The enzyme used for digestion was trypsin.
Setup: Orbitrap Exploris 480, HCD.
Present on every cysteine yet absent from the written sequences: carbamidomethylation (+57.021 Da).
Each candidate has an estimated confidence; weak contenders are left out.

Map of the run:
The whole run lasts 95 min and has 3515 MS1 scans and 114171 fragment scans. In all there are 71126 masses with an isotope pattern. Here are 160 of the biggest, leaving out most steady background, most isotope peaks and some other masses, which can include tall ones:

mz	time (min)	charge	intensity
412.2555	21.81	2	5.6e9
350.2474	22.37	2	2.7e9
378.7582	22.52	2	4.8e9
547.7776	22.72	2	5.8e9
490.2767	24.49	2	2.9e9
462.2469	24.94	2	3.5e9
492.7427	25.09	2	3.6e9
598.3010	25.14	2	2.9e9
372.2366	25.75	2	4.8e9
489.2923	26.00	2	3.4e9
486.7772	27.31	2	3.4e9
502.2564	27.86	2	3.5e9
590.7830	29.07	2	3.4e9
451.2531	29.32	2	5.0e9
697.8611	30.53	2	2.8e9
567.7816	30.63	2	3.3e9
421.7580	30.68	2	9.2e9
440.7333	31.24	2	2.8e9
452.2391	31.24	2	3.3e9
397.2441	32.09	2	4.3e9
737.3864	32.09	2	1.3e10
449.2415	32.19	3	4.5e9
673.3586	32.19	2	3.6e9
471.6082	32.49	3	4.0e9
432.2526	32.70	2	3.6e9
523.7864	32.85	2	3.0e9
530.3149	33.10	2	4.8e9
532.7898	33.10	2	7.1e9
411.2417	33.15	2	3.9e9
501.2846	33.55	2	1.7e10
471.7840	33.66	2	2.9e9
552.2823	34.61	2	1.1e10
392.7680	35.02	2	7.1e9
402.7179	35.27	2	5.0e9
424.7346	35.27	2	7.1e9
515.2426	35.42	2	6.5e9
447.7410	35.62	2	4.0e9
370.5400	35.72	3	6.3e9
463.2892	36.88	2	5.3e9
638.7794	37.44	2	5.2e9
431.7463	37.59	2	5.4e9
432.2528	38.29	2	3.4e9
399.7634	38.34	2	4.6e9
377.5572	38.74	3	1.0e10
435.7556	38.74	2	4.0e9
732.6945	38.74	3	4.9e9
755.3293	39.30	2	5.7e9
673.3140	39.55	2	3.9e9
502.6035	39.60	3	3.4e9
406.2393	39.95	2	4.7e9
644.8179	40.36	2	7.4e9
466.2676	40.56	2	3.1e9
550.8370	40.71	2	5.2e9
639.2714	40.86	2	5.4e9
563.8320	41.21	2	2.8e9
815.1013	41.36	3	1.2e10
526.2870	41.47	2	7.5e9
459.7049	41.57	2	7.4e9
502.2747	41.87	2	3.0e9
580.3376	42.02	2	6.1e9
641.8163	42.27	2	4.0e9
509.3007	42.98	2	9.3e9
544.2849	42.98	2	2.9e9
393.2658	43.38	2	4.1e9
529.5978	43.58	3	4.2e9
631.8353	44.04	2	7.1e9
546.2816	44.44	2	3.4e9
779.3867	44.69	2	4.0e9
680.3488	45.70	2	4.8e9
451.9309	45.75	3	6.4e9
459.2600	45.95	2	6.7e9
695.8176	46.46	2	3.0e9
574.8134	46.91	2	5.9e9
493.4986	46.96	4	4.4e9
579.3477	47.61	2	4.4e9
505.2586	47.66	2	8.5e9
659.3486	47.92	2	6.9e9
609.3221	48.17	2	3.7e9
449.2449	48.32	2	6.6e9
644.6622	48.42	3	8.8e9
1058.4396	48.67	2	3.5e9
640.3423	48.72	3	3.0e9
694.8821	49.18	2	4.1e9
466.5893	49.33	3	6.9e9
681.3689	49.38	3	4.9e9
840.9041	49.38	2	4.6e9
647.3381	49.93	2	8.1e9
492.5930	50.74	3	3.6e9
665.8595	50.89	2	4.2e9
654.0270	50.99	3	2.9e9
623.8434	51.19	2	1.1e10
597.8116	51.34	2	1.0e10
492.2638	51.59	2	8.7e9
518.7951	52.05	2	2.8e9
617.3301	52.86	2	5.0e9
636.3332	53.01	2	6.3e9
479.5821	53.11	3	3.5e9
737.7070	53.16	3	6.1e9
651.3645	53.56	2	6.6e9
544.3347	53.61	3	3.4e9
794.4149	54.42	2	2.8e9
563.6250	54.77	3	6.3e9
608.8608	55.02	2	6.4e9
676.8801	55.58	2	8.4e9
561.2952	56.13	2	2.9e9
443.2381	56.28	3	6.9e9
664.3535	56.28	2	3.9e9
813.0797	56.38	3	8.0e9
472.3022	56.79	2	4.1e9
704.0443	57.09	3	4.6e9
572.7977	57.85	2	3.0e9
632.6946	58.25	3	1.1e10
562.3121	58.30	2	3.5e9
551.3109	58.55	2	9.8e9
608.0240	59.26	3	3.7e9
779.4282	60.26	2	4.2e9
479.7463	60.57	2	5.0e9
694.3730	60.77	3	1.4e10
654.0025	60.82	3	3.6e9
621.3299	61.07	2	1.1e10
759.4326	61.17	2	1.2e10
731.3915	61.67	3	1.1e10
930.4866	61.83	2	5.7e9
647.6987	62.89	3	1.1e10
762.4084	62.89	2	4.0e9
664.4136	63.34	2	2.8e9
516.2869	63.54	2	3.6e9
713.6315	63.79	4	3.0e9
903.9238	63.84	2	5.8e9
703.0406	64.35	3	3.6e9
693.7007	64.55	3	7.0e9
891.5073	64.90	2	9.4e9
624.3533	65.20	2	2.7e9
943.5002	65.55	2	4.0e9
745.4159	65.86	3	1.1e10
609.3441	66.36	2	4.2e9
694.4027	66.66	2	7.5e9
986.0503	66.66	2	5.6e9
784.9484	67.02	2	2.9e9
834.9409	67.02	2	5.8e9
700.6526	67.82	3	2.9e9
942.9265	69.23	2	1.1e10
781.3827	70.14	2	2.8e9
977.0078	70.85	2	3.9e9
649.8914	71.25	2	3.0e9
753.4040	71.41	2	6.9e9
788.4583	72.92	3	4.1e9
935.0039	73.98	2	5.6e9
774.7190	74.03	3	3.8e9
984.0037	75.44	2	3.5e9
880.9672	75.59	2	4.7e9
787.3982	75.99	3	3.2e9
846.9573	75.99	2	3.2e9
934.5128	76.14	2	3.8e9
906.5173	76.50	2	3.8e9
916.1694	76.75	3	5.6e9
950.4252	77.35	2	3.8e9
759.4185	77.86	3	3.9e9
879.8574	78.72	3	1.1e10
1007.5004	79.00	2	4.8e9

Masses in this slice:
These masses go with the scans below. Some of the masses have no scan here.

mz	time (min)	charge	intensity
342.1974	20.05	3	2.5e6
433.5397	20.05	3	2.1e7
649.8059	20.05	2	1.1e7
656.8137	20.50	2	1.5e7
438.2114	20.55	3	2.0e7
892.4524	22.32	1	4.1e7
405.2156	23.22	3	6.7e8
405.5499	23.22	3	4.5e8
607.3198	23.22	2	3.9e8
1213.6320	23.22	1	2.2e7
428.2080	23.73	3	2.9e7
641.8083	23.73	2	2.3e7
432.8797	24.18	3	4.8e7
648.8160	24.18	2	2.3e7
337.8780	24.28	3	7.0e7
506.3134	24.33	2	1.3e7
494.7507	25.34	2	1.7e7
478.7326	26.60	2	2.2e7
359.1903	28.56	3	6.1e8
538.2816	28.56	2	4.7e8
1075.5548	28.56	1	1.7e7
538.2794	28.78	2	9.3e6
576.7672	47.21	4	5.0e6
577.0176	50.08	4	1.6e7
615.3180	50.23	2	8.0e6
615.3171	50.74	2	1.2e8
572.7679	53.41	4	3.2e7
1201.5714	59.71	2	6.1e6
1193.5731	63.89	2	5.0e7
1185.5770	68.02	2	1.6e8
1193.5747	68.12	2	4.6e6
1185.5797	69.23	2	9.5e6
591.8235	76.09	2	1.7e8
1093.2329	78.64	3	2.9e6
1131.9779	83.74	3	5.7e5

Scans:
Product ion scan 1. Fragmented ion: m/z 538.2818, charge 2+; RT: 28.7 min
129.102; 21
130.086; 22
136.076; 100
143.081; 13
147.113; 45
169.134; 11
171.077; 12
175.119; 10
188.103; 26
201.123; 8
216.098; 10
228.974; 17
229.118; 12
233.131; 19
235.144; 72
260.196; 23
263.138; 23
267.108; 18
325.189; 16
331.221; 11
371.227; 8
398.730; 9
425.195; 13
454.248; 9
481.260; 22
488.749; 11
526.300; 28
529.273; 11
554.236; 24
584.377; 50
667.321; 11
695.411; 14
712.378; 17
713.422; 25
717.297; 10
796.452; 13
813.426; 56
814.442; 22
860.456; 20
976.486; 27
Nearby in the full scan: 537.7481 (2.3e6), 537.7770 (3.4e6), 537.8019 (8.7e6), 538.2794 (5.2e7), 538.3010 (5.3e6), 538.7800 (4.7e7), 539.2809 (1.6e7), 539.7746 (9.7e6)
Fragment matches:
- 147.113: y1
- 260.196: y2
- 526.300: y4
- 712.378: y5
- 813.426: y6
- 976.486: y7
- 488.749: y7(2+)
- 263.138: b2
- 129.102: y1-18
- 130.086: y1-17
- 371.227: y3-18
- 235.144: a2
- 529.273: precursor-18(2+)
- 267.108: internal HE
- 425.195: internal TWH
- 554.236: internal TWHE
- 136.076: Imm-Y
Best match: VYTWHELK, 99%

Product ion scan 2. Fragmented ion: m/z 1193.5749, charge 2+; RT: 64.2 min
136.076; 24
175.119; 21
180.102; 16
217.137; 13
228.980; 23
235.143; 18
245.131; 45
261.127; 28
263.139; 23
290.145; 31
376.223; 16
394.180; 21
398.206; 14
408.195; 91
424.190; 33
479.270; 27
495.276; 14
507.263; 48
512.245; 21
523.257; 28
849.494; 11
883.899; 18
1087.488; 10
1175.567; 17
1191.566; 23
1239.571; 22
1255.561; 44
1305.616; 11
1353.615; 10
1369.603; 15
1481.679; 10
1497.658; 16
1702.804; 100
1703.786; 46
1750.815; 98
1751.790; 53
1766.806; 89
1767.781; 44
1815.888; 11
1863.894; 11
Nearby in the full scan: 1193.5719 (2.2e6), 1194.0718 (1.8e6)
Fragment matches:
- 175.119: y1
- 290.145: y2
- 1255.561: y11
- 1369.603: y12
- 1497.658: y13
- 1766.806: y16
- 883.899: y16(2+)
- 245.131: b2
- 408.195: b3
- 507.263: b4
- 1191.566: y11-64
- 1702.804: y16-64
- 1815.888: y17-64
- 217.137: a2
- 479.270: a4
- 376.223: internal YVI
- 394.180: internal MYV
- 398.206: internal PTAQ
- 424.190: internal M[Oxidation]YL
- 512.245: internal PTAQN
- 136.076: Imm-Y
Best match: LMYVIPTAQNPAGTTM[Oxidation]YLDDR, 99%

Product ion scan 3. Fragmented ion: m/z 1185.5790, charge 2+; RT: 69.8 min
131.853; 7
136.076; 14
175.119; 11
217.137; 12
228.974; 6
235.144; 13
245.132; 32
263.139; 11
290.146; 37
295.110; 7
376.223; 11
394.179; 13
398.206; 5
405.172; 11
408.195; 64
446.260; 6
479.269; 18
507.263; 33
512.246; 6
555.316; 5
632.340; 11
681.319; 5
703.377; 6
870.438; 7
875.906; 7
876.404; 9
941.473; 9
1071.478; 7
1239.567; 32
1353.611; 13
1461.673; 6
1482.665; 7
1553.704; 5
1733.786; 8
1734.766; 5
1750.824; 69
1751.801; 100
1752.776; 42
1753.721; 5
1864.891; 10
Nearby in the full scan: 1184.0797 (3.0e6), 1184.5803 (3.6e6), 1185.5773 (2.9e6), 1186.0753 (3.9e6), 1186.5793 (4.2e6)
Compared with scan 2, this peptide measures about 15.99 Da lighter. Recurring here: that scan's b2, b3, b4, y1 and y2. Moved by the same mass, divided by the ion's charge: scan 2's y11 to 1239.567, y12 to 1353.611, y16(2+) to 875.906.
Fragment matches:
- 175.119: y1
- 290.146: y2
- 405.172: y3
- 681.319: y5
- 1071.478: y9
- 1239.567: y11
- 1353.611: y12
- 875.906: y16(2+)
- 245.132: b2
- 408.195: b3
- 507.263: b4
- 1733.786: y16-17
- 217.137: a2
- 479.269: a4
- 235.144: internal YV-28
- 263.139: internal YV
- 295.110: internal MY
- 376.223: internal YVI
- 394.179: internal MYV
- 398.206: internal PTAQ
- 512.246: internal PTAQN
- 136.076: Imm-Y
- 876.404: y16(2+) isotope
Best match: LMYVIPTAQNPAGTTMYLDDR, 99%

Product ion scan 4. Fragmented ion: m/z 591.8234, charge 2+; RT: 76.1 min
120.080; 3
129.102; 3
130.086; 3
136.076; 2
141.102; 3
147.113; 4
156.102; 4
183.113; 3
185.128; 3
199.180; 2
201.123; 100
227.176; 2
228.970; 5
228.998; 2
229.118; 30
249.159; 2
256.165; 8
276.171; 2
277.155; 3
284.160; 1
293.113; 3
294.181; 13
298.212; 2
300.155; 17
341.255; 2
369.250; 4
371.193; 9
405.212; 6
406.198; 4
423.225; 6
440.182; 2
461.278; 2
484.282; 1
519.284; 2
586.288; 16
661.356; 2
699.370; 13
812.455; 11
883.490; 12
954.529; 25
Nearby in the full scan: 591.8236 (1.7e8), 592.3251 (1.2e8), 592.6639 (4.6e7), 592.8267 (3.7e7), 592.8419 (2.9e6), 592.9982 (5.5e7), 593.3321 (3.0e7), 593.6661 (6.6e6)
Fragment matches:
- 147.113: y1
- 294.181: y2
- 423.225: y3
- 586.288: y4
- 699.370: y5
- 812.455: y6
- 883.490: y7
- 954.529: y8
- 229.118: b2
- 300.155: b3
- 371.193: b4
- 129.102: y1-18
- 130.086: y1-17
- 276.171: y2-18
- 277.155: y2-17
- 405.212: y3-18
- 406.198: y3-17
- 201.123: a2
- 185.128: internal IA
- 199.180: internal LL-28
- 227.176: internal LL
- 256.165: internal IAA
- 293.113: internal YE
- 298.212: internal ALL
- 369.250: internal IAAL
- 440.182: internal YEF
- 461.278: internal ALLY
- 519.284: internal LLYE
- 120.080: Imm-F
- 136.076: Imm-Y
Best match: DIAALLYEFK, 99%

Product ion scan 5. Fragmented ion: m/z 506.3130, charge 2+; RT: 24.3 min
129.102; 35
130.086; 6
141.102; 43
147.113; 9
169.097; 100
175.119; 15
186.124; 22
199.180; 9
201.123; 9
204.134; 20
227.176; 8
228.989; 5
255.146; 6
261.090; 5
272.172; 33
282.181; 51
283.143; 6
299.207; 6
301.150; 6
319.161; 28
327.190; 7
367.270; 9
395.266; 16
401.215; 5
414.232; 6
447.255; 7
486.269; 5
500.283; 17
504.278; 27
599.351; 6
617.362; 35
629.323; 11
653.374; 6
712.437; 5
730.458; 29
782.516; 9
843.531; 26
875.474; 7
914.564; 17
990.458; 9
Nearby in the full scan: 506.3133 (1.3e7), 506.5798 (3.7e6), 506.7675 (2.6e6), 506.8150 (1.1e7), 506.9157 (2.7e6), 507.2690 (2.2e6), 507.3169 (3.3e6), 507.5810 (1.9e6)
Fragment matches:
- 147.113: y1
- 204.134: y2
- 319.161: y3
- 447.255: y4
- 504.278: y5
- 617.362: y6
- 843.531: y8
- 914.564: y9
- 169.097: b2
- 282.181: b3
- 395.266: b4
- 129.102: y1-18
- 130.086: y1-17
- 186.124: y2-18
- 301.150: y3-18
- 486.269: y5-18
- 599.351: y6-18
- 712.437: y7-18
- 141.102: a2
- 367.270: a4
- 199.180: internal II-28
- 227.176: internal II
- 299.207: internal IGK
- 414.232: internal IGKD
Best match: PAIIIGKDGK, 99%

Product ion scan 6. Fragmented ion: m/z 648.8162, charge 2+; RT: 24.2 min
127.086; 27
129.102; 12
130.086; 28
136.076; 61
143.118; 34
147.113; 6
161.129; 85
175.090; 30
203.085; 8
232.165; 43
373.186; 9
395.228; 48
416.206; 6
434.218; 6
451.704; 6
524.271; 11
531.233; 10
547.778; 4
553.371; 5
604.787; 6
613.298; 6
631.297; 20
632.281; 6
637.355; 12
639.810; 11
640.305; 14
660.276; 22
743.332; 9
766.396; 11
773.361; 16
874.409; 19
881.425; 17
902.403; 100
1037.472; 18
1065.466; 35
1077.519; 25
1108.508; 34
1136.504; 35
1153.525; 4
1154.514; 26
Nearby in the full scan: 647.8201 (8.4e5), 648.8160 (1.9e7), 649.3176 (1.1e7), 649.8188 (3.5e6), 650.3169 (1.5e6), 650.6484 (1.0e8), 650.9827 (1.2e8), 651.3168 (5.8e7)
Fragment matches: none made
Best match: not identified

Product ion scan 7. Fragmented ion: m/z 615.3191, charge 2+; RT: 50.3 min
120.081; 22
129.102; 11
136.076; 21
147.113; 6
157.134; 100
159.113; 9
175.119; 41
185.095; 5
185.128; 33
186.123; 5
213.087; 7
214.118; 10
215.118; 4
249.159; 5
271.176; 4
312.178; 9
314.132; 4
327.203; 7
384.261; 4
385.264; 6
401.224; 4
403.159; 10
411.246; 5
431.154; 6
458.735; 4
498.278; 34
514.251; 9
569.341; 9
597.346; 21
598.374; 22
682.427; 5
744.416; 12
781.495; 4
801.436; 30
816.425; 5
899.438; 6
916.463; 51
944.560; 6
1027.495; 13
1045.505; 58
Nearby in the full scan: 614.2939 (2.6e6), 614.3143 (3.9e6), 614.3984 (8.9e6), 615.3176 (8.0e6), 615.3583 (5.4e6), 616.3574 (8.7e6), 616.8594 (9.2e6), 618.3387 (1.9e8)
Fragment matches:
- 175.119: y1
- 312.178: y2
- 411.246: y3
- 498.278: y4
- 597.346: y5
- 744.416: y6
- 801.436: y7
- 401.224: y7(2+)
- 916.463: y8
- 458.735: y8(2+)
- 1045.505: y9
- 185.128: b2
- 899.438: y8-17
- 1027.495: y9-18
- 514.251: y9-18(2+)
- 157.134: a2
- 120.081: Imm-F
Best match: AIEDGFVSVHR, 99%

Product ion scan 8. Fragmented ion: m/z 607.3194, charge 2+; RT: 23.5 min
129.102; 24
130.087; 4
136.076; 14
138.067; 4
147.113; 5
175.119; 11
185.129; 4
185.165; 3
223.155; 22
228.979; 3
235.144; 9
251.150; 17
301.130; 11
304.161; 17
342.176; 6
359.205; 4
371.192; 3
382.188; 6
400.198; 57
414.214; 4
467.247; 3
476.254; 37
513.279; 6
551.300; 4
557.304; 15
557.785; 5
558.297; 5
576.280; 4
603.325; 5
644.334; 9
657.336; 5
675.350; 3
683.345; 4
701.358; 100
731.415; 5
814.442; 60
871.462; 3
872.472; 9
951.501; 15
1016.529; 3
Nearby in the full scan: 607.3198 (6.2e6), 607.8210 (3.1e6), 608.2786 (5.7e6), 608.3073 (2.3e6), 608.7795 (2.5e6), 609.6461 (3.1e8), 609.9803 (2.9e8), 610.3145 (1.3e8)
Fragment matches:
- 175.119: y1
- 359.205: y3
- 557.304: y5
- 644.334: y6
- 701.358: y7
- 814.442: y8
- 951.501: y9
- 476.254: y9(2+)
- 557.785: y10(2+)
- 400.198: b3
- 513.279: b4
- 657.336: b6
- 342.176: y3-17
- 683.345: y7-18
- 467.247: y9-18(2+)
- 382.188: b3-18
- 235.144: a2
- 223.155: internal HI-28
- 251.150: internal HI
- 301.130: internal YH
- 414.214: internal YHI
- 136.076: Imm-Y
Best match: VYHIGSPTPSR, 99%

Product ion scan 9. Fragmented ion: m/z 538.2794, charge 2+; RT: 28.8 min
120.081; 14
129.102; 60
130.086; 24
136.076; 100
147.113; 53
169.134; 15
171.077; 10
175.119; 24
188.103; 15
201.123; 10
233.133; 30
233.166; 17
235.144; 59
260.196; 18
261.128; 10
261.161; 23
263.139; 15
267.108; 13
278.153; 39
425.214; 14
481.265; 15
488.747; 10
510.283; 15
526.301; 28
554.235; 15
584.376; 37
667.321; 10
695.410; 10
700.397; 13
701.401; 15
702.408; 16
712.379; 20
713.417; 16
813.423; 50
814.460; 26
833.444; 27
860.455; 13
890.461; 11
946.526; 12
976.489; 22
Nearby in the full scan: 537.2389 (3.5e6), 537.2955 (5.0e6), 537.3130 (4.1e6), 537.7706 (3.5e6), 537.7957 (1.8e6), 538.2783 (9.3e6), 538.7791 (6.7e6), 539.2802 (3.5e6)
Same precursor as scan 1 and at about the same time. The peaks in common include scan 1's b2, y1, y2, y4, y5, y6, y7 and y7(2+).
Fragment matches:
- 147.113: y1
- 260.196: y2
- 526.301: y4
- 712.379: y5
- 813.423: y6
- 976.489: y7
- 488.747: y7(2+)
- 263.139: b2
- 129.102: y1-18
- 130.086: y1-17
- 235.144: a2
- 267.108: internal HE
- 554.235: internal TWHE
- 136.076: Imm-Y
Best match: VYTWHELK, 90%

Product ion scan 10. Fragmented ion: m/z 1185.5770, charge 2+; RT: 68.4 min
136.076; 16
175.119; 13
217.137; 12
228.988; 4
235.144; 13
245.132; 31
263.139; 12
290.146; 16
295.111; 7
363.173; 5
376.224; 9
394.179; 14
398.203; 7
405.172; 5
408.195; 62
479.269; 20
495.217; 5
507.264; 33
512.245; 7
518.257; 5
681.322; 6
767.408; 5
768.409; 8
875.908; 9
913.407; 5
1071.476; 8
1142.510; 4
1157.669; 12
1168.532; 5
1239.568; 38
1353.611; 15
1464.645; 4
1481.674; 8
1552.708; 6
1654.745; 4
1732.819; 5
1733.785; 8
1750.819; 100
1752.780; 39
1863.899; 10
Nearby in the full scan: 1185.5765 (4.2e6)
The same precursor as scan 3. Recurring here: that scan's y1, y2, y3, y5, y9, y11, y12 and y16(2+).
Fragment matches:
- 175.119: y1
- 290.146: y2
- 405.172: y3
- 518.257: y4
- 681.322: y5
- 913.407: y7
- 1071.476: y9
- 1142.510: y10
- 1239.568: y11
- 1353.611: y12
- 1481.674: y13
- 1552.708: y14
- 1750.819: y16
- 875.908: y16(2+)
- 1863.899: y17
- 245.132: b2
- 408.195: b3
- 507.264: b4
- 1464.645: y13-17
- 1733.785: y16-17
- 217.137: a2
- 479.269: a4
- 235.144: internal YV-28
- 263.139: internal YV
- 295.111: internal MY
- 376.224: internal YVI
- 394.179: internal MYV
- 398.203: internal PTAQ
- 512.245: internal PTAQN
- 136.076: Imm-Y
Best match: LMYVIPTAQNPAGTTMYLDDR, 99%

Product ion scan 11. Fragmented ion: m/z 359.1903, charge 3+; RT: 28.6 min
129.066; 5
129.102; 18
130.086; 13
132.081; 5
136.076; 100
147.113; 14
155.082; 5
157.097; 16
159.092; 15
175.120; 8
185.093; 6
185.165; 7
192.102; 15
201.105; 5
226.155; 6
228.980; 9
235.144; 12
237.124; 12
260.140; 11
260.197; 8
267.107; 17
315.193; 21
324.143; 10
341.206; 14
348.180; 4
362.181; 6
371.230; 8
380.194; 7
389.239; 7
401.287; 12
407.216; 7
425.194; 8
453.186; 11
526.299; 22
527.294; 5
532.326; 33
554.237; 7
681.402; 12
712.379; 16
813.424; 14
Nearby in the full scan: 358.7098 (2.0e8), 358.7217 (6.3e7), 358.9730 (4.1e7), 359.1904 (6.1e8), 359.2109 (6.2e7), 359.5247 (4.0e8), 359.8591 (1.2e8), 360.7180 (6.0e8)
Same neutral mass as scan 1, at another charge and at about the same time. The peaks in common include scan 1's y1, y2, y4, y5 and y6.
Fragment matches:
- 147.113: y1
- 260.197: y2
- 389.239: y3
- 526.299: y4
- 712.379: y5
- 813.424: y6
- 407.216: y6(2+)
- 129.102: y1-18
- 130.086: y1-17
- 371.230: y3-18
- 348.180: y5-17(2+)
- 235.144: a2
- 267.107: internal HE
- 324.143: internal WH
- 362.181: internal HEL-18
- 380.194: internal HEL
- 425.194: internal TWH
- 453.186: internal WHE
- 554.237: internal TWHE
- 136.076: Imm-Y
- 159.092: Imm-W
Best match: VYTWHELK, 99%

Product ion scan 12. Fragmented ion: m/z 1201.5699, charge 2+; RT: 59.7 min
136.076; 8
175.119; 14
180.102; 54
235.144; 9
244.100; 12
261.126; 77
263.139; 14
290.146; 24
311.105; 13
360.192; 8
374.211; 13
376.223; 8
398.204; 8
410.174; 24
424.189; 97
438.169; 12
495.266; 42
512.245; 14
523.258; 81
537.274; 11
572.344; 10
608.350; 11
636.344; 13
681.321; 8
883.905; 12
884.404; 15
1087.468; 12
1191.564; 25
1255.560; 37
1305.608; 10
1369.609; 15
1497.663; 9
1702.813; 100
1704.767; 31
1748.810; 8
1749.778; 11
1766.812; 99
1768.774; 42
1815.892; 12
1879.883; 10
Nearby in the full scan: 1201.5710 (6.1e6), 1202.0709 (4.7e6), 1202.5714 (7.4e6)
Relative to scan 2, the neutral mass is about 15.99 Da heavier. Shared peaks include scan 2's y1, y2, y11, y12, y13, y16 and y16(2+). Shifted by that mass: that scan's b2 to 261.126, b3 to 424.189, b4 to 523.258.
Fragment matches:
- 175.119: y1
- 290.146: y2
- 681.321: y5
- 1087.468: y9
- 1255.560: y11
- 1369.609: y12
- 1497.663: y13
- 1766.812: y16
- 883.905: y16(2+)
- 1879.883: y17
- 261.126: b2
- 424.189: b3
- 523.258: b4
- 636.344: b5
- 1191.564: y11-64
- 1305.608: y12-64
- 1749.778: y16-17
- 1815.892: y17-64
- 360.192: b3-64
- 572.344: b5-64
- 495.266: a4
- 608.350: a5
- 235.144: internal YV-28
- 263.139: internal YV
- 311.105: internal M[Oxidation]Y
- 376.223: internal YVI
- 398.204: internal PTAQ
- 410.174: internal M[Oxidation]YV
- 512.245: internal PTAQN
- 136.076: Imm-Y
- 884.404: y16(2+) isotope
Best match: LM[Oxidation]YVIPTAQNPAGTTM[Oxidation]YLDDR, 99%

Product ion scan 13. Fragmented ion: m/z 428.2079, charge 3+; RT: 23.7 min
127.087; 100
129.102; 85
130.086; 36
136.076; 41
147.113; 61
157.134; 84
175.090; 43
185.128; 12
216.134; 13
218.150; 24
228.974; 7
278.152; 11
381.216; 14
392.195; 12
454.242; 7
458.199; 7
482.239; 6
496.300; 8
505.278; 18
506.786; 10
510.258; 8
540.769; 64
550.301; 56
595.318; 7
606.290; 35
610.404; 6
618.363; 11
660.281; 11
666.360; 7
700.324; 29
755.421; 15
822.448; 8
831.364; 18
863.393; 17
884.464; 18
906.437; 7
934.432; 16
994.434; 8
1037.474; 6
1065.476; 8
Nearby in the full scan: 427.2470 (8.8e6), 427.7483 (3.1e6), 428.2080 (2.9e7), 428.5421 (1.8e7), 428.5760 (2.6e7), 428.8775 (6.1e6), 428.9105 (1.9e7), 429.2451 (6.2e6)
Fragment matches:
- 147.113: y1
- 218.150: y2
- 381.216: y3
- 510.258: y4
- 540.769: y9(2+)
- 606.290: y10(2+)
- 660.281: b6
- 1065.476: b9
- 129.102: y1-18
- 130.086: y1-17
- 175.090: a2
- 1037.474: a9
- 458.199: internal GRDE
- 136.076: Imm-Y
Best match: AMGRDEIEYAK, 99%
Probably mixed in: AISKEHILNMK, 3+, precursor 428.58. Ions: b2 185.128, y2 278.152, y3 392.195, y4 505.278, y5 618.363, b6 666.360, y6 755.421, y7 884.464

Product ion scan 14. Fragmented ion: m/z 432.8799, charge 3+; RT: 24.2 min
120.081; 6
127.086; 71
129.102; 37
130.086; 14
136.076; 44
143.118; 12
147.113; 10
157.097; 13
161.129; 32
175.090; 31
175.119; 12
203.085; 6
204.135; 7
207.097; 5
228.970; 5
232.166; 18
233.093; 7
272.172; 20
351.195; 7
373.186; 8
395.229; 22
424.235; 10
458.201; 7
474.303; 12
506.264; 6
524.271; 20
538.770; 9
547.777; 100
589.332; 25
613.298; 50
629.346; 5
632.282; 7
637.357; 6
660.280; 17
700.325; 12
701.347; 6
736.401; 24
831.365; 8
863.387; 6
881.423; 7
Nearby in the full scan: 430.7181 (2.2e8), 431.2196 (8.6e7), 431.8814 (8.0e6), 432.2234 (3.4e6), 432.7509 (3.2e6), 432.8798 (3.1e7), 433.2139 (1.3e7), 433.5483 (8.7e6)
Fragment matches: none made
Best match: unknown

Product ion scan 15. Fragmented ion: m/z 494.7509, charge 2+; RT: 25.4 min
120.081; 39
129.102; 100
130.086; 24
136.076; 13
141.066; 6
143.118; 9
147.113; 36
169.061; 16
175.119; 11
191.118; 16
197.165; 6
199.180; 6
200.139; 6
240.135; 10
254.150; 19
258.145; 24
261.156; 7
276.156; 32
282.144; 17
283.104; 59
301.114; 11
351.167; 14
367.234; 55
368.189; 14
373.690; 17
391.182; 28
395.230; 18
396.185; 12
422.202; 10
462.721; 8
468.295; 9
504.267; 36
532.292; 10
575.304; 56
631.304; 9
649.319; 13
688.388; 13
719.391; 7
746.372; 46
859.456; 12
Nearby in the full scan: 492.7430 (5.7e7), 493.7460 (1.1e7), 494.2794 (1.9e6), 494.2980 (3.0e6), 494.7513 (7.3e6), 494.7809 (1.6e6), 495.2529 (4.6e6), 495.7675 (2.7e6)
Fragment matches: none made
Best match: unidentified

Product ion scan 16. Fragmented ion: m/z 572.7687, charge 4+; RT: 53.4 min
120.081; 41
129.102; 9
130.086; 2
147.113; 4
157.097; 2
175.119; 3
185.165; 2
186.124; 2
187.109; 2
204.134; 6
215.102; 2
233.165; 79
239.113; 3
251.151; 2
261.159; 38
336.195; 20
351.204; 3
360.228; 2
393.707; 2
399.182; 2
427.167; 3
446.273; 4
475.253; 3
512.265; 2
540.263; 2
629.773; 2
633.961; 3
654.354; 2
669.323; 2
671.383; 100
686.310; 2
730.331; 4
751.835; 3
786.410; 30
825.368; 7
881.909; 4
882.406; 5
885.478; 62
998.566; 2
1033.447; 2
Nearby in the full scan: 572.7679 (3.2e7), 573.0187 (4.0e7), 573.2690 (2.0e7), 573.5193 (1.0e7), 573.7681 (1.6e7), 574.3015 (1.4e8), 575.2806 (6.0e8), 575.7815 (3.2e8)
Fragment matches:
- 147.113: y1
- 204.134: y2
- 351.204: y3
- 629.773: y11(2+)
- 686.310: y12(2+)
- 751.835: y13(2+)
- 825.368: y14(2+)
- 881.909: y15(2+)
- 633.961: y16(3+)
- 730.331: y19(3+)
- 157.097: b2
- 130.086: y1-17
- 186.124: y2-18
- 187.109: y2-17
- 882.406: y8-17
- 129.102: a2
- 120.081: Imm-F
Best match: VGMTHIFMIDEDRSSSMFGK, 99%

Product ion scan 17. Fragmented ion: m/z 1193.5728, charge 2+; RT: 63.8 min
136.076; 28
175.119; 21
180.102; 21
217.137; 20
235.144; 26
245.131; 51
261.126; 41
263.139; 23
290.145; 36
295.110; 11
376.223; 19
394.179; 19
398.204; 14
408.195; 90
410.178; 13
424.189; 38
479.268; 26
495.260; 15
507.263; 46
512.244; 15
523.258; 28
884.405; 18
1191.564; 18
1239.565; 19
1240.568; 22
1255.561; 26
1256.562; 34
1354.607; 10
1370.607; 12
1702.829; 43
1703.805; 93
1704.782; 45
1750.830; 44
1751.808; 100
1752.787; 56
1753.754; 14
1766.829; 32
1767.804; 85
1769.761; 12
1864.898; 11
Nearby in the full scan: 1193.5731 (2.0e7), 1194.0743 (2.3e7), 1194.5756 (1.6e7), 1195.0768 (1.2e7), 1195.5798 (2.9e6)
Against scan 12, this peptide measures about 15.99 Da lighter. Shared peaks include scan 12's b2, b3, b4, y1 and y2. Shifted by that mass: scan 12's y11 to 1239.565.
Fragment matches:
- 175.119: y1
- 290.145: y2
- 1239.565: y11
- 261.126: b2
- 424.189: b3
- 523.258: b4
- 495.260: a4
- 136.076: Imm-Y
- 1240.568: y11 isotope
Best match: LM[Oxidation]YVIPTAQNPAGTTMYLDDR, 75% or LMYVIPTAQNPAGTTM[Oxidation]YLDDR, 15%
Too few site-determining ions to place the modification firmly.

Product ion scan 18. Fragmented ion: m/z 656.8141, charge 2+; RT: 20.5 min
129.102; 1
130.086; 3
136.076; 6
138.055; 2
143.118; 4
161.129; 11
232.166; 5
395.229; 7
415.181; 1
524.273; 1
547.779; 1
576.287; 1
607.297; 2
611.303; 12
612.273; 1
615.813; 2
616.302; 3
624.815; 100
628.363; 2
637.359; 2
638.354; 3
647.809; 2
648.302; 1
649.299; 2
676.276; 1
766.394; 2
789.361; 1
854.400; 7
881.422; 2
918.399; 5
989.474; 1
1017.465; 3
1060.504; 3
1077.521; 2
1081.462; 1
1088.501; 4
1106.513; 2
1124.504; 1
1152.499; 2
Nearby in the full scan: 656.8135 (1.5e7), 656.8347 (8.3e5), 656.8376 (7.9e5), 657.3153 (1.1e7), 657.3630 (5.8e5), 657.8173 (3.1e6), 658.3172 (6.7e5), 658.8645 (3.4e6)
Fragment matches: none made
Best match: no reliable match

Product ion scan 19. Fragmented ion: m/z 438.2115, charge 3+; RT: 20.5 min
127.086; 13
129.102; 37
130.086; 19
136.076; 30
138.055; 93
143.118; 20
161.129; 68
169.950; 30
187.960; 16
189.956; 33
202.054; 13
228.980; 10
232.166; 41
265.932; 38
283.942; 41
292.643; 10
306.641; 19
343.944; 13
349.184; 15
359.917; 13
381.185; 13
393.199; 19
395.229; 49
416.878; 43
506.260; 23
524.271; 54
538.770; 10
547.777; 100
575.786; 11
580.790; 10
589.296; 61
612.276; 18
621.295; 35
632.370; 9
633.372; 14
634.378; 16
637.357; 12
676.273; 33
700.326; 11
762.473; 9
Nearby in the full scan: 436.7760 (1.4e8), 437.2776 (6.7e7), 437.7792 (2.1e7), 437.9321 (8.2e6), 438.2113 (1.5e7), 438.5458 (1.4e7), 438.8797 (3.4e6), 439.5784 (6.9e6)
Fragment matches: none made
Best match: unassigned

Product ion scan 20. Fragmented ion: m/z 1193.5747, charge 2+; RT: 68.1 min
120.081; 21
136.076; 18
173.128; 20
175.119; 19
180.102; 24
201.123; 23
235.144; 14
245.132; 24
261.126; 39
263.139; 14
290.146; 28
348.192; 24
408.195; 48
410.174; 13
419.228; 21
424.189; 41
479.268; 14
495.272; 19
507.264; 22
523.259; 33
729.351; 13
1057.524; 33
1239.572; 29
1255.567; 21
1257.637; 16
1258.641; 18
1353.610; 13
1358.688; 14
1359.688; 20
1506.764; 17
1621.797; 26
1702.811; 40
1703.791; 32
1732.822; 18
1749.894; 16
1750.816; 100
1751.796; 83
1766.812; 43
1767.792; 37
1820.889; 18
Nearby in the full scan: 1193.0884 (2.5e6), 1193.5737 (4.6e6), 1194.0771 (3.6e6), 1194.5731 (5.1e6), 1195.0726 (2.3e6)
Relative to scan 12, the neutral mass is about 15.99 Da lighter. The peaks in common include scan 12's b2, b3, b4, y1 and y2. Moved by the same mass: scan 12's y11 to 1239.572, y12 to 1353.610, y16 to 1750.816.
Fragment matches:
- 175.119: y1
- 290.146: y2
- 1239.572: y11
- 1353.610: y12
- 1750.816: y16
- 261.126: b2
- 424.189: b3
- 523.259: b4
- 408.195: internal MYL
- 410.174: internal M[Oxidation]YV
- 136.076: Imm-Y
Best match: LM[Oxidation]YVIPTAQNPAGTTMYLDDR, 85% or other, 15%

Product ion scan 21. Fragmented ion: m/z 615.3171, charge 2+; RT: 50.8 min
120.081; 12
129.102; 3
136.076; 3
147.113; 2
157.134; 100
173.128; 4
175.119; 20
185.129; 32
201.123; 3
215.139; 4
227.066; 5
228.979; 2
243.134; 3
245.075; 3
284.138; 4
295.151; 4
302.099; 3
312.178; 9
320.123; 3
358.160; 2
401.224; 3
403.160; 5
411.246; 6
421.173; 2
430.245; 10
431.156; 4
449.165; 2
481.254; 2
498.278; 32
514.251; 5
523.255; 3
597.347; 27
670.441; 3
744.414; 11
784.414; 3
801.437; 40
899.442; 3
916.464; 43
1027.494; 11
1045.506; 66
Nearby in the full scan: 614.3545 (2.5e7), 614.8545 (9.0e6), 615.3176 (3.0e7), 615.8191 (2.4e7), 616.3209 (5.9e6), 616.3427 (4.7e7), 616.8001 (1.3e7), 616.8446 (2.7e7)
Same precursor as scan 7. The peaks in common include that scan's y3, y4, y5, y6, y7, y7(2+), y8 and y9.
Fragment matches:
- 175.119: y1
- 312.178: y2
- 411.246: y3
- 498.278: y4
- 597.347: y5
- 744.414: y6
- 801.437: y7
- 401.224: y7(2+)
- 916.464: y8
- 1045.506: y9
- 523.255: y9(2+)
- 185.129: b2
- 295.151: y2-17
- 481.254: y4-17
- 784.414: y7-17
- 899.442: y8-17
- 1027.494: y9-18
- 514.251: y9-18(2+)
- 157.134: a2
- 215.139: internal IE-28
- 227.066: internal ED-18
- 243.134: internal IE
- 245.075: internal ED
- 302.099: internal EDG
- 320.123: internal DGF
- 358.160: internal IED
- 449.165: internal EDGF
- 120.081: Imm-F
Best match: AIEDGFVSVHR, 99%

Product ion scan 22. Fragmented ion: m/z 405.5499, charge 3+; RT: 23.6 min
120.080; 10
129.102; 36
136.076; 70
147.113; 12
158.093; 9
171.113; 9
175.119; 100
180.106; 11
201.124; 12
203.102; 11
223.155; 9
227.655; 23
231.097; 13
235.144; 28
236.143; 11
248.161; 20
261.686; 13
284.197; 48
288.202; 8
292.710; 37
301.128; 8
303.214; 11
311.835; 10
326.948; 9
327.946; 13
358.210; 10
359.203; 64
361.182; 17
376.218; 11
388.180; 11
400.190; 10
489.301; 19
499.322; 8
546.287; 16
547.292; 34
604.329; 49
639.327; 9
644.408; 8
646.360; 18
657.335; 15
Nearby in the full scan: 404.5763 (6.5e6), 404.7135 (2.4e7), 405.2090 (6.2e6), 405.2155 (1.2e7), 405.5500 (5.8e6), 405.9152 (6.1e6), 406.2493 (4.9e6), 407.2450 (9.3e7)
Fragment matches:
- 175.119: y1
- 359.203: y3
- 180.106: y3(2+)
- 400.190: b3
- 657.335: b6
- 158.093: y1-17
- 639.327: b6-18
- 235.144: a2
- 136.076: Imm-Y
Best match: VYHIGSPTPSR as its M+1 isotope, 25% or other, 75%

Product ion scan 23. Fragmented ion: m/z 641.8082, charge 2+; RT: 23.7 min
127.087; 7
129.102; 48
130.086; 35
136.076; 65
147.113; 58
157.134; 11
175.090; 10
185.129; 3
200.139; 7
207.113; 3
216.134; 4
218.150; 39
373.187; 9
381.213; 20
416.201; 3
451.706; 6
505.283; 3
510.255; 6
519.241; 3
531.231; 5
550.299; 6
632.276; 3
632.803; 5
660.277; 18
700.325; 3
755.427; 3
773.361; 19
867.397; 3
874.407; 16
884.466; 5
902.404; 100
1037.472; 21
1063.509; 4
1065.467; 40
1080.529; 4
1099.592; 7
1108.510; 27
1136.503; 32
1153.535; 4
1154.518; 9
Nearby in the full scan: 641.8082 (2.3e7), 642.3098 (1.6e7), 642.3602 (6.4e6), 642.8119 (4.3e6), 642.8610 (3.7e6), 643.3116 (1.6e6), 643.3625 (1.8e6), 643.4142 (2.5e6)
The same neutral mass as scan 13, at another charge and at about the same time. Shared peaks include scan 13's b6, b9, y1, y2, y3 and y4.
Fragment matches:
- 147.113: y1
- 218.150: y2
- 381.213: y3
- 510.255: y4
- 1080.529: y9
- 531.231: b5
- 660.277: b6
- 773.361: b7
- 902.404: b8
- 451.706: b8(2+)
- 1065.467: b9
- 1136.503: b10
- 129.102: y1-18
- 130.086: y1-17
- 200.139: y2-18
- 1063.509: y9-17
- 175.090: a2
- 874.407: a8
- 1037.472: a9
- 1108.510: a10
- 632.803: precursor-18(2+)
- 136.076: Imm-Y
Best match: AMGRDEIEYAK, 99%
Probably mixed in: AISKEHILNMK, 2+, precursor 642.36. Ions: b2 185.129, y4 505.283, y6 755.427, y7 884.466, y9 1099.592

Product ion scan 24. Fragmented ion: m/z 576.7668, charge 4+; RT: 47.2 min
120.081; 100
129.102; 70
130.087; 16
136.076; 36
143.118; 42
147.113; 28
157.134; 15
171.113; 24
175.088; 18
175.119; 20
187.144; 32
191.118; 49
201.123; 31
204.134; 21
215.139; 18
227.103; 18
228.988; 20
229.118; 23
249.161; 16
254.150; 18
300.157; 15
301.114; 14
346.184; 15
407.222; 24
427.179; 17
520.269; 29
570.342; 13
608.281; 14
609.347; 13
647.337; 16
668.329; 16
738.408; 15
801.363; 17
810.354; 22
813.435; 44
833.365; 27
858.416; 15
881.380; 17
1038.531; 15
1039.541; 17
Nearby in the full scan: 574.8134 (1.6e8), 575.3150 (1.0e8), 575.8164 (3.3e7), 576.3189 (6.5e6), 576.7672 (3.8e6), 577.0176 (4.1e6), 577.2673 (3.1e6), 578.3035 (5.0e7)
Fragment matches:
- 147.113: y1
- 204.134: y2
- 833.365: y14(2+)
- 608.281: b16(3+)
- 130.087: y1-17
- 801.363: y14-64(2+)
- 881.380: y15-17(2+)
- 129.102: a2
- 427.179: internal GMTH
- 120.081: Imm-F
Best match: VGMTHIFM[Oxidation]IDEDRSSSMFGK, 30% or VGMTHIFMIDEDRSSSM[Oxidation]FGK, 25% or other, 45%
Too few site-determining ions to place the modification firmly.

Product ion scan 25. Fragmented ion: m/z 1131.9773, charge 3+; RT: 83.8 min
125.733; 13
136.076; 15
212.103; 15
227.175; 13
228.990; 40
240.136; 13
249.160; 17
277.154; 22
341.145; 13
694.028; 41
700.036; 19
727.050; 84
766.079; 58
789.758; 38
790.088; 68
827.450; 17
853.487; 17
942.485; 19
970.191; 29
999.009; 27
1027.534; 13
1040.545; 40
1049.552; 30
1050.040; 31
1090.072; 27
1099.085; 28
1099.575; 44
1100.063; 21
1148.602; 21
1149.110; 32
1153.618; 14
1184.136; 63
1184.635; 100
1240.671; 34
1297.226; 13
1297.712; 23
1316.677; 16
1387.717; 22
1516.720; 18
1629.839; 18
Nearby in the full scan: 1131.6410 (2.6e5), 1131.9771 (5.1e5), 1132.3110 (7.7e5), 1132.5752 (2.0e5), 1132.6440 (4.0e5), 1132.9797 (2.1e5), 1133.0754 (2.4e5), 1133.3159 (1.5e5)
Fragment matches:
- 212.103: b2
- 341.145: b3
- 942.485: b17(2+)
- 999.009: b18(2+)
- 1049.552: b19(2+)
- 1099.085: b20(2+)
- 1148.602: b21(2+)
- 1184.136: b22(2+)
- 1240.671: b23(2+)
- 1297.226: b24(2+)
- 1040.545: b19-18(2+)
- 1090.072: b20-18(2+)
- 1149.110: b21(2+) isotope
- 1184.635: b22(2+) isotope
Best match: NPEKPGMSIGFHQLFSLLTVVAIILNSLAIVA as its M+1 isotope, 85% or other, 15%

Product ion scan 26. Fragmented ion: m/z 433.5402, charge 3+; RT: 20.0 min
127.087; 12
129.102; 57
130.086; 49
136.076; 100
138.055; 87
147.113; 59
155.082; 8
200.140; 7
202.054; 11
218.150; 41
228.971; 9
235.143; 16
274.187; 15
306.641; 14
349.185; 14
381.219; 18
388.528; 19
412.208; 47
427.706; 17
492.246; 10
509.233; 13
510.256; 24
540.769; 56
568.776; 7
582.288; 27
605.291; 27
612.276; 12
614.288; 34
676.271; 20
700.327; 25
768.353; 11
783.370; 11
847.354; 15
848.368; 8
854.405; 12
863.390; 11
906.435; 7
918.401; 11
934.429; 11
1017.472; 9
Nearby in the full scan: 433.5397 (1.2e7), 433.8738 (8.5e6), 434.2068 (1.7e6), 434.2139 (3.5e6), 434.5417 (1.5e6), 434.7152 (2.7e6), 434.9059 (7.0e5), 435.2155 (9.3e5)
Against scan 13, this peptide measures about 16.00 Da heavier. The peaks in common include that scan's y1, y2, y4 and y9(2+). Moved by the same mass, divided by the ion's charge: that scan's b6 to 676.271, y10(2+) to 614.288.
Fragment matches:
- 147.113: y1
- 218.150: y2
- 510.256: y4
- 540.769: y9(2+)
- 614.288: y10(2+)
- 676.271: b6
- 918.401: b8
- 129.102: y1-18
- 130.086: y1-17
- 200.140: y2-18
- 492.246: y4-18
- 582.288: y10-64(2+)
- 155.082: b2-64
- 612.276: b6-64
- 854.405: b8-64
- 412.208: precursor-64(3+)
- 136.076: Imm-Y
Best match: AM[Oxidation]GRDEIEYAK, 99%

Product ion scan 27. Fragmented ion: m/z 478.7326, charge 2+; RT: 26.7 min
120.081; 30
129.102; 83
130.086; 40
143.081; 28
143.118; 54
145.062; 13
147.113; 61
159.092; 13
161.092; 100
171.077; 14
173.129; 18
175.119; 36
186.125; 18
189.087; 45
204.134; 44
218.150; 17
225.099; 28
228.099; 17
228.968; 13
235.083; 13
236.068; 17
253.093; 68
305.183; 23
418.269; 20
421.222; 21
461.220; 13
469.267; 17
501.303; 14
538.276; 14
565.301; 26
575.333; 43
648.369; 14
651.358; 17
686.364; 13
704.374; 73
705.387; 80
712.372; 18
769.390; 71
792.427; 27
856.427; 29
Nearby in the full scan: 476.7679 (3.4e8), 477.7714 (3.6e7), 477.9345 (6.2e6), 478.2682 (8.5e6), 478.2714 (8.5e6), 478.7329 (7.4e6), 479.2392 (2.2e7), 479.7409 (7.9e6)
Fragment matches:
- 175.119: y1
- 575.333: y4
- 704.374: y5
- 421.222: y6(2+)
- 253.093: b2
- 686.364: y5-18
- 235.083: b2-18
- 225.099: a2
- 159.092: Imm-W
Best match: DHETLWR, 85% or other, 15%

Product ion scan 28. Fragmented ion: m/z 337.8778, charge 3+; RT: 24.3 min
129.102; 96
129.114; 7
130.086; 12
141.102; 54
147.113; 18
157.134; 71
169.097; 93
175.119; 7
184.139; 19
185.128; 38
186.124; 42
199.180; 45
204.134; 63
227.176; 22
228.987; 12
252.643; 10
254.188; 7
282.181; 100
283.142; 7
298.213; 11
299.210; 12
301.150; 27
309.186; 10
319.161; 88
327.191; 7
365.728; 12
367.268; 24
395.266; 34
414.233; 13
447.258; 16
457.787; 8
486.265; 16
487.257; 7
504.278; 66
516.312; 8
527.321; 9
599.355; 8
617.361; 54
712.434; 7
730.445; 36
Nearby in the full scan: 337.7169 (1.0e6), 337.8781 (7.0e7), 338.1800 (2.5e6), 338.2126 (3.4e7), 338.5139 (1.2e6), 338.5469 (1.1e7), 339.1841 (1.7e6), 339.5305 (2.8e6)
The same neutral mass as scan 5, at another charge and at about the same time. Recurring here: that scan's b3, b4, y1, y2, y3, y4, y5 and y6.
Fragment matches:
- 147.113: y1
- 204.134: y2
- 319.161: y3
- 447.258: y4
- 504.278: y5
- 252.643: y5(2+)
- 617.361: y6
- 309.186: y6(2+)
- 730.445: y7
- 365.728: y7(2+)
- 457.787: y9(2+)
- 169.097: b2
- 282.181: b3
- 395.266: b4
- 129.102: y1-18
- 130.086: y1-17
- 186.124: y2-18
- 301.150: y3-18
- 486.265: y5-18
- 599.355: y6-18
- 712.434: y7-18
- 141.102: a2
- 254.188: a3
- 367.268: a4
- 157.134: internal AI-28
- 185.128: internal AI
- 199.180: internal II-28
- 227.176: internal II
- 298.213: internal AII
- 299.210: internal IGK
- 414.233: internal IGKD
Best match: PAIIIGKDGK, 99%

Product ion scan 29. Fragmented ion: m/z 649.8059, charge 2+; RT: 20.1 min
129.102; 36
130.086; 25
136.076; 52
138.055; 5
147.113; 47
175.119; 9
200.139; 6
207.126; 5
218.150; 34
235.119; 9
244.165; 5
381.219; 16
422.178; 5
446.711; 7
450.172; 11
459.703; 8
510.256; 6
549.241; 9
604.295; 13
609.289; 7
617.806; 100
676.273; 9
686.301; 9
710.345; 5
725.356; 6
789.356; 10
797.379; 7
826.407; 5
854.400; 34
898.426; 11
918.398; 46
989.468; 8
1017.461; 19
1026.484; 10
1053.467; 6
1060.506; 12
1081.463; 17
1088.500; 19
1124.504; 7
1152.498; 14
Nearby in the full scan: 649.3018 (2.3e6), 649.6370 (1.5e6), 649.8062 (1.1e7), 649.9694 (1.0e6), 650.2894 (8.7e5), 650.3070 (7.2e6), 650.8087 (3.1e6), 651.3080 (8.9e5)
The same neutral mass as scan 26, in a different charge state and at about the same time. The peaks in common include that scan's b6, b8, y1, y2 and y4.
Fragment matches:
- 147.113: y1
- 218.150: y2
- 510.256: y4
- 676.273: b6
- 789.356: b7
- 918.398: b8
- 459.703: b8(2+)
- 1081.463: b9
- 1152.498: b10
- 129.102: y1-18
- 130.086: y1-17
- 200.139: y2-18
- 725.356: b7-64
- 854.400: b8-64
- 1017.461: b9-64
- 1088.500: b10-64
- 1053.467: a9
- 1124.504: a10
- 617.806: precursor-64(2+)
- 136.076: Imm-Y
Best match: AM[Oxidation]GRDEIEYAK, 99%

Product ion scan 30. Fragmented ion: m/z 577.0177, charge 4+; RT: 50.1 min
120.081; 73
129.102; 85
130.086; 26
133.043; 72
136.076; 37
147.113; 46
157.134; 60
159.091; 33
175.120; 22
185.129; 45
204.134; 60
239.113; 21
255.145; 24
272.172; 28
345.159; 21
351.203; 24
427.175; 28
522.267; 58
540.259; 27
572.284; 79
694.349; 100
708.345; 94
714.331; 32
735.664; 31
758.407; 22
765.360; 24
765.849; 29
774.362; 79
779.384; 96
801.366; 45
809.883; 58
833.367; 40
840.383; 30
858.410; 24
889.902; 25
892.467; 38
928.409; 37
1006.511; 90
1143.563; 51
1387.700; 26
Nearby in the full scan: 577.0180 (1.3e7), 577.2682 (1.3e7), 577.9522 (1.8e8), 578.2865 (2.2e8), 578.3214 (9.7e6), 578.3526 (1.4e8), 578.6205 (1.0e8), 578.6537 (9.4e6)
Fragment matches:
- 147.113: y1
- 204.134: y2
- 351.203: y3
- 833.367: y14(2+)
- 889.902: y15(2+)
- 735.664: y19(3+)
- 130.086: y1-17
- 801.366: y14-64(2+)
- 129.102: a2
- 427.175: internal GMTH
- 120.081: Imm-F
Best match: VGMTHIFM[Oxidation]IDEDRSSSMFGK as its M+1 isotope, 55% or VGMTHIFMIDEDRSSSM[Oxidation]FGK as its M+1 isotope, 30%
Too few site-determining ions to place the modification firmly.

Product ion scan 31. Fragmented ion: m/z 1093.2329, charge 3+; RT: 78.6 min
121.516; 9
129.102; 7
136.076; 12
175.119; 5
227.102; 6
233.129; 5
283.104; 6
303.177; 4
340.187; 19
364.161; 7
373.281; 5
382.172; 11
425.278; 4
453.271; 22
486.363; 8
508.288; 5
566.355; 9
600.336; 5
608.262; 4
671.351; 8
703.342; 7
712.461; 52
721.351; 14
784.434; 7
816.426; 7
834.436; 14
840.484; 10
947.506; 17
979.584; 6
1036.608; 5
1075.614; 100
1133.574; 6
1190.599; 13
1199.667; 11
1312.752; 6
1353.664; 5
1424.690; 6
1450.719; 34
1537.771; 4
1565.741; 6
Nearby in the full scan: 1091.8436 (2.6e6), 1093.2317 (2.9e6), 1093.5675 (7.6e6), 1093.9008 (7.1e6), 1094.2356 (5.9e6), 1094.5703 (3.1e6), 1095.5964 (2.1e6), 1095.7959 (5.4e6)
Fragment matches:
- 175.119: y1
- 508.288: y4
- 671.351: y5
- 784.434: y6
- 947.506: y7
- 1133.574: y8
- 1190.599: y9
- 1353.664: y10
- 1450.719: y11
- 1565.741: y12
- 840.484: b7
- 1036.608: b9
- 1199.667: b10
- 600.336: b10(2+)
- 1312.752: b11
- 136.076: Imm-Y
Best match: LNEELKLPVYILTDADPYGWYIYSVFR, 99%

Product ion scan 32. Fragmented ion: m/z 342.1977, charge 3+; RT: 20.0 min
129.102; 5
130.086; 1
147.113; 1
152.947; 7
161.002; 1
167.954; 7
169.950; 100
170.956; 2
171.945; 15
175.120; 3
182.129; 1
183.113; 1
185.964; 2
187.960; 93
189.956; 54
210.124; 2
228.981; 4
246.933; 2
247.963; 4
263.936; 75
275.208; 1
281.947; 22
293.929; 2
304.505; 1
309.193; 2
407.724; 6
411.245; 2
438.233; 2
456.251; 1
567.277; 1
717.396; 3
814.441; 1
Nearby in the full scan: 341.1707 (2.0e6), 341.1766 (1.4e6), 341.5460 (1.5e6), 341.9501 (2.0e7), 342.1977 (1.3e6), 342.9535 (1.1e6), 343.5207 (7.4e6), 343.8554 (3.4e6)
Fragment matches:
- 175.120: y1
- 717.396: y6
- 814.441: y7
- 407.724: y7(2+)
- 456.251: y8(2+)
- 304.505: y8(3+)
Best match: LPPGKELDR, 90%

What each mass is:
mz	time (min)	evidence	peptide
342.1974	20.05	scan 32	LPPGKELDR
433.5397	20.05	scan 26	AM[Oxidation]GRDEIEYAK
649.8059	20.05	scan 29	AM[Oxidation]GRDEIEYAK
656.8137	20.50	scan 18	not assigned
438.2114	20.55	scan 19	not assigned
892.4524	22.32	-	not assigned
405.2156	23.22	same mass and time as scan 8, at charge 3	VYHIGSPTPSR
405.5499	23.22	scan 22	VYHIGSPTPSR as its M+1 isotope (only a guess)
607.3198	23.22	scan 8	VYHIGSPTPSR
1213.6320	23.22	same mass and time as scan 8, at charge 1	VYHIGSPTPSR
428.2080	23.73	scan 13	AMGRDEIEYAK
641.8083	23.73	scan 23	AMGRDEIEYAK
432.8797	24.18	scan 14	not assigned
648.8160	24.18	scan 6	not assigned
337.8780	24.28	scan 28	PAIIIGKDGK
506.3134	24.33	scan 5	PAIIIGKDGK
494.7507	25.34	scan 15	not assigned
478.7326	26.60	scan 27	DHETLWR
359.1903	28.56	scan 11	VYTWHELK
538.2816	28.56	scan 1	VYTWHELK
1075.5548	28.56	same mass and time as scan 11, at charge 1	VYTWHELK
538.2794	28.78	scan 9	VYTWHELK
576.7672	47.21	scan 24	VGMTHIFM[Oxidation]IDEDRSSSMFGK (only a guess)
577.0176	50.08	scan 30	VGMTHIFM[Oxidation]IDEDRSSSMFGK as its M+1 isotope (site uncertain)
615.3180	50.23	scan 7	AIEDGFVSVHR
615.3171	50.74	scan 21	AIEDGFVSVHR
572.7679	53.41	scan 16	VGMTHIFMIDEDRSSSMFGK
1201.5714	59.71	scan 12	LM[Oxidation]YVIPTAQNPAGTTM[Oxidation]YLDDR
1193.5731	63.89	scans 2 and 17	LMYVIPTAQNPAGTTM[Oxidation]YLDDR
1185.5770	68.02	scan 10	LMYVIPTAQNPAGTTMYLDDR
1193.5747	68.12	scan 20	LM[Oxidation]YVIPTAQNPAGTTMYLDDR
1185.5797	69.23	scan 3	LMYVIPTAQNPAGTTMYLDDR
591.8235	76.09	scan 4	DIAALLYEFK
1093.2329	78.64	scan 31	LNEELKLPVYILTDADPYGWYIYSVFR
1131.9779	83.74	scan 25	NPEKPGMSIGFHQLFSLLTVVAIILNSLAIVA as its M+1 isotope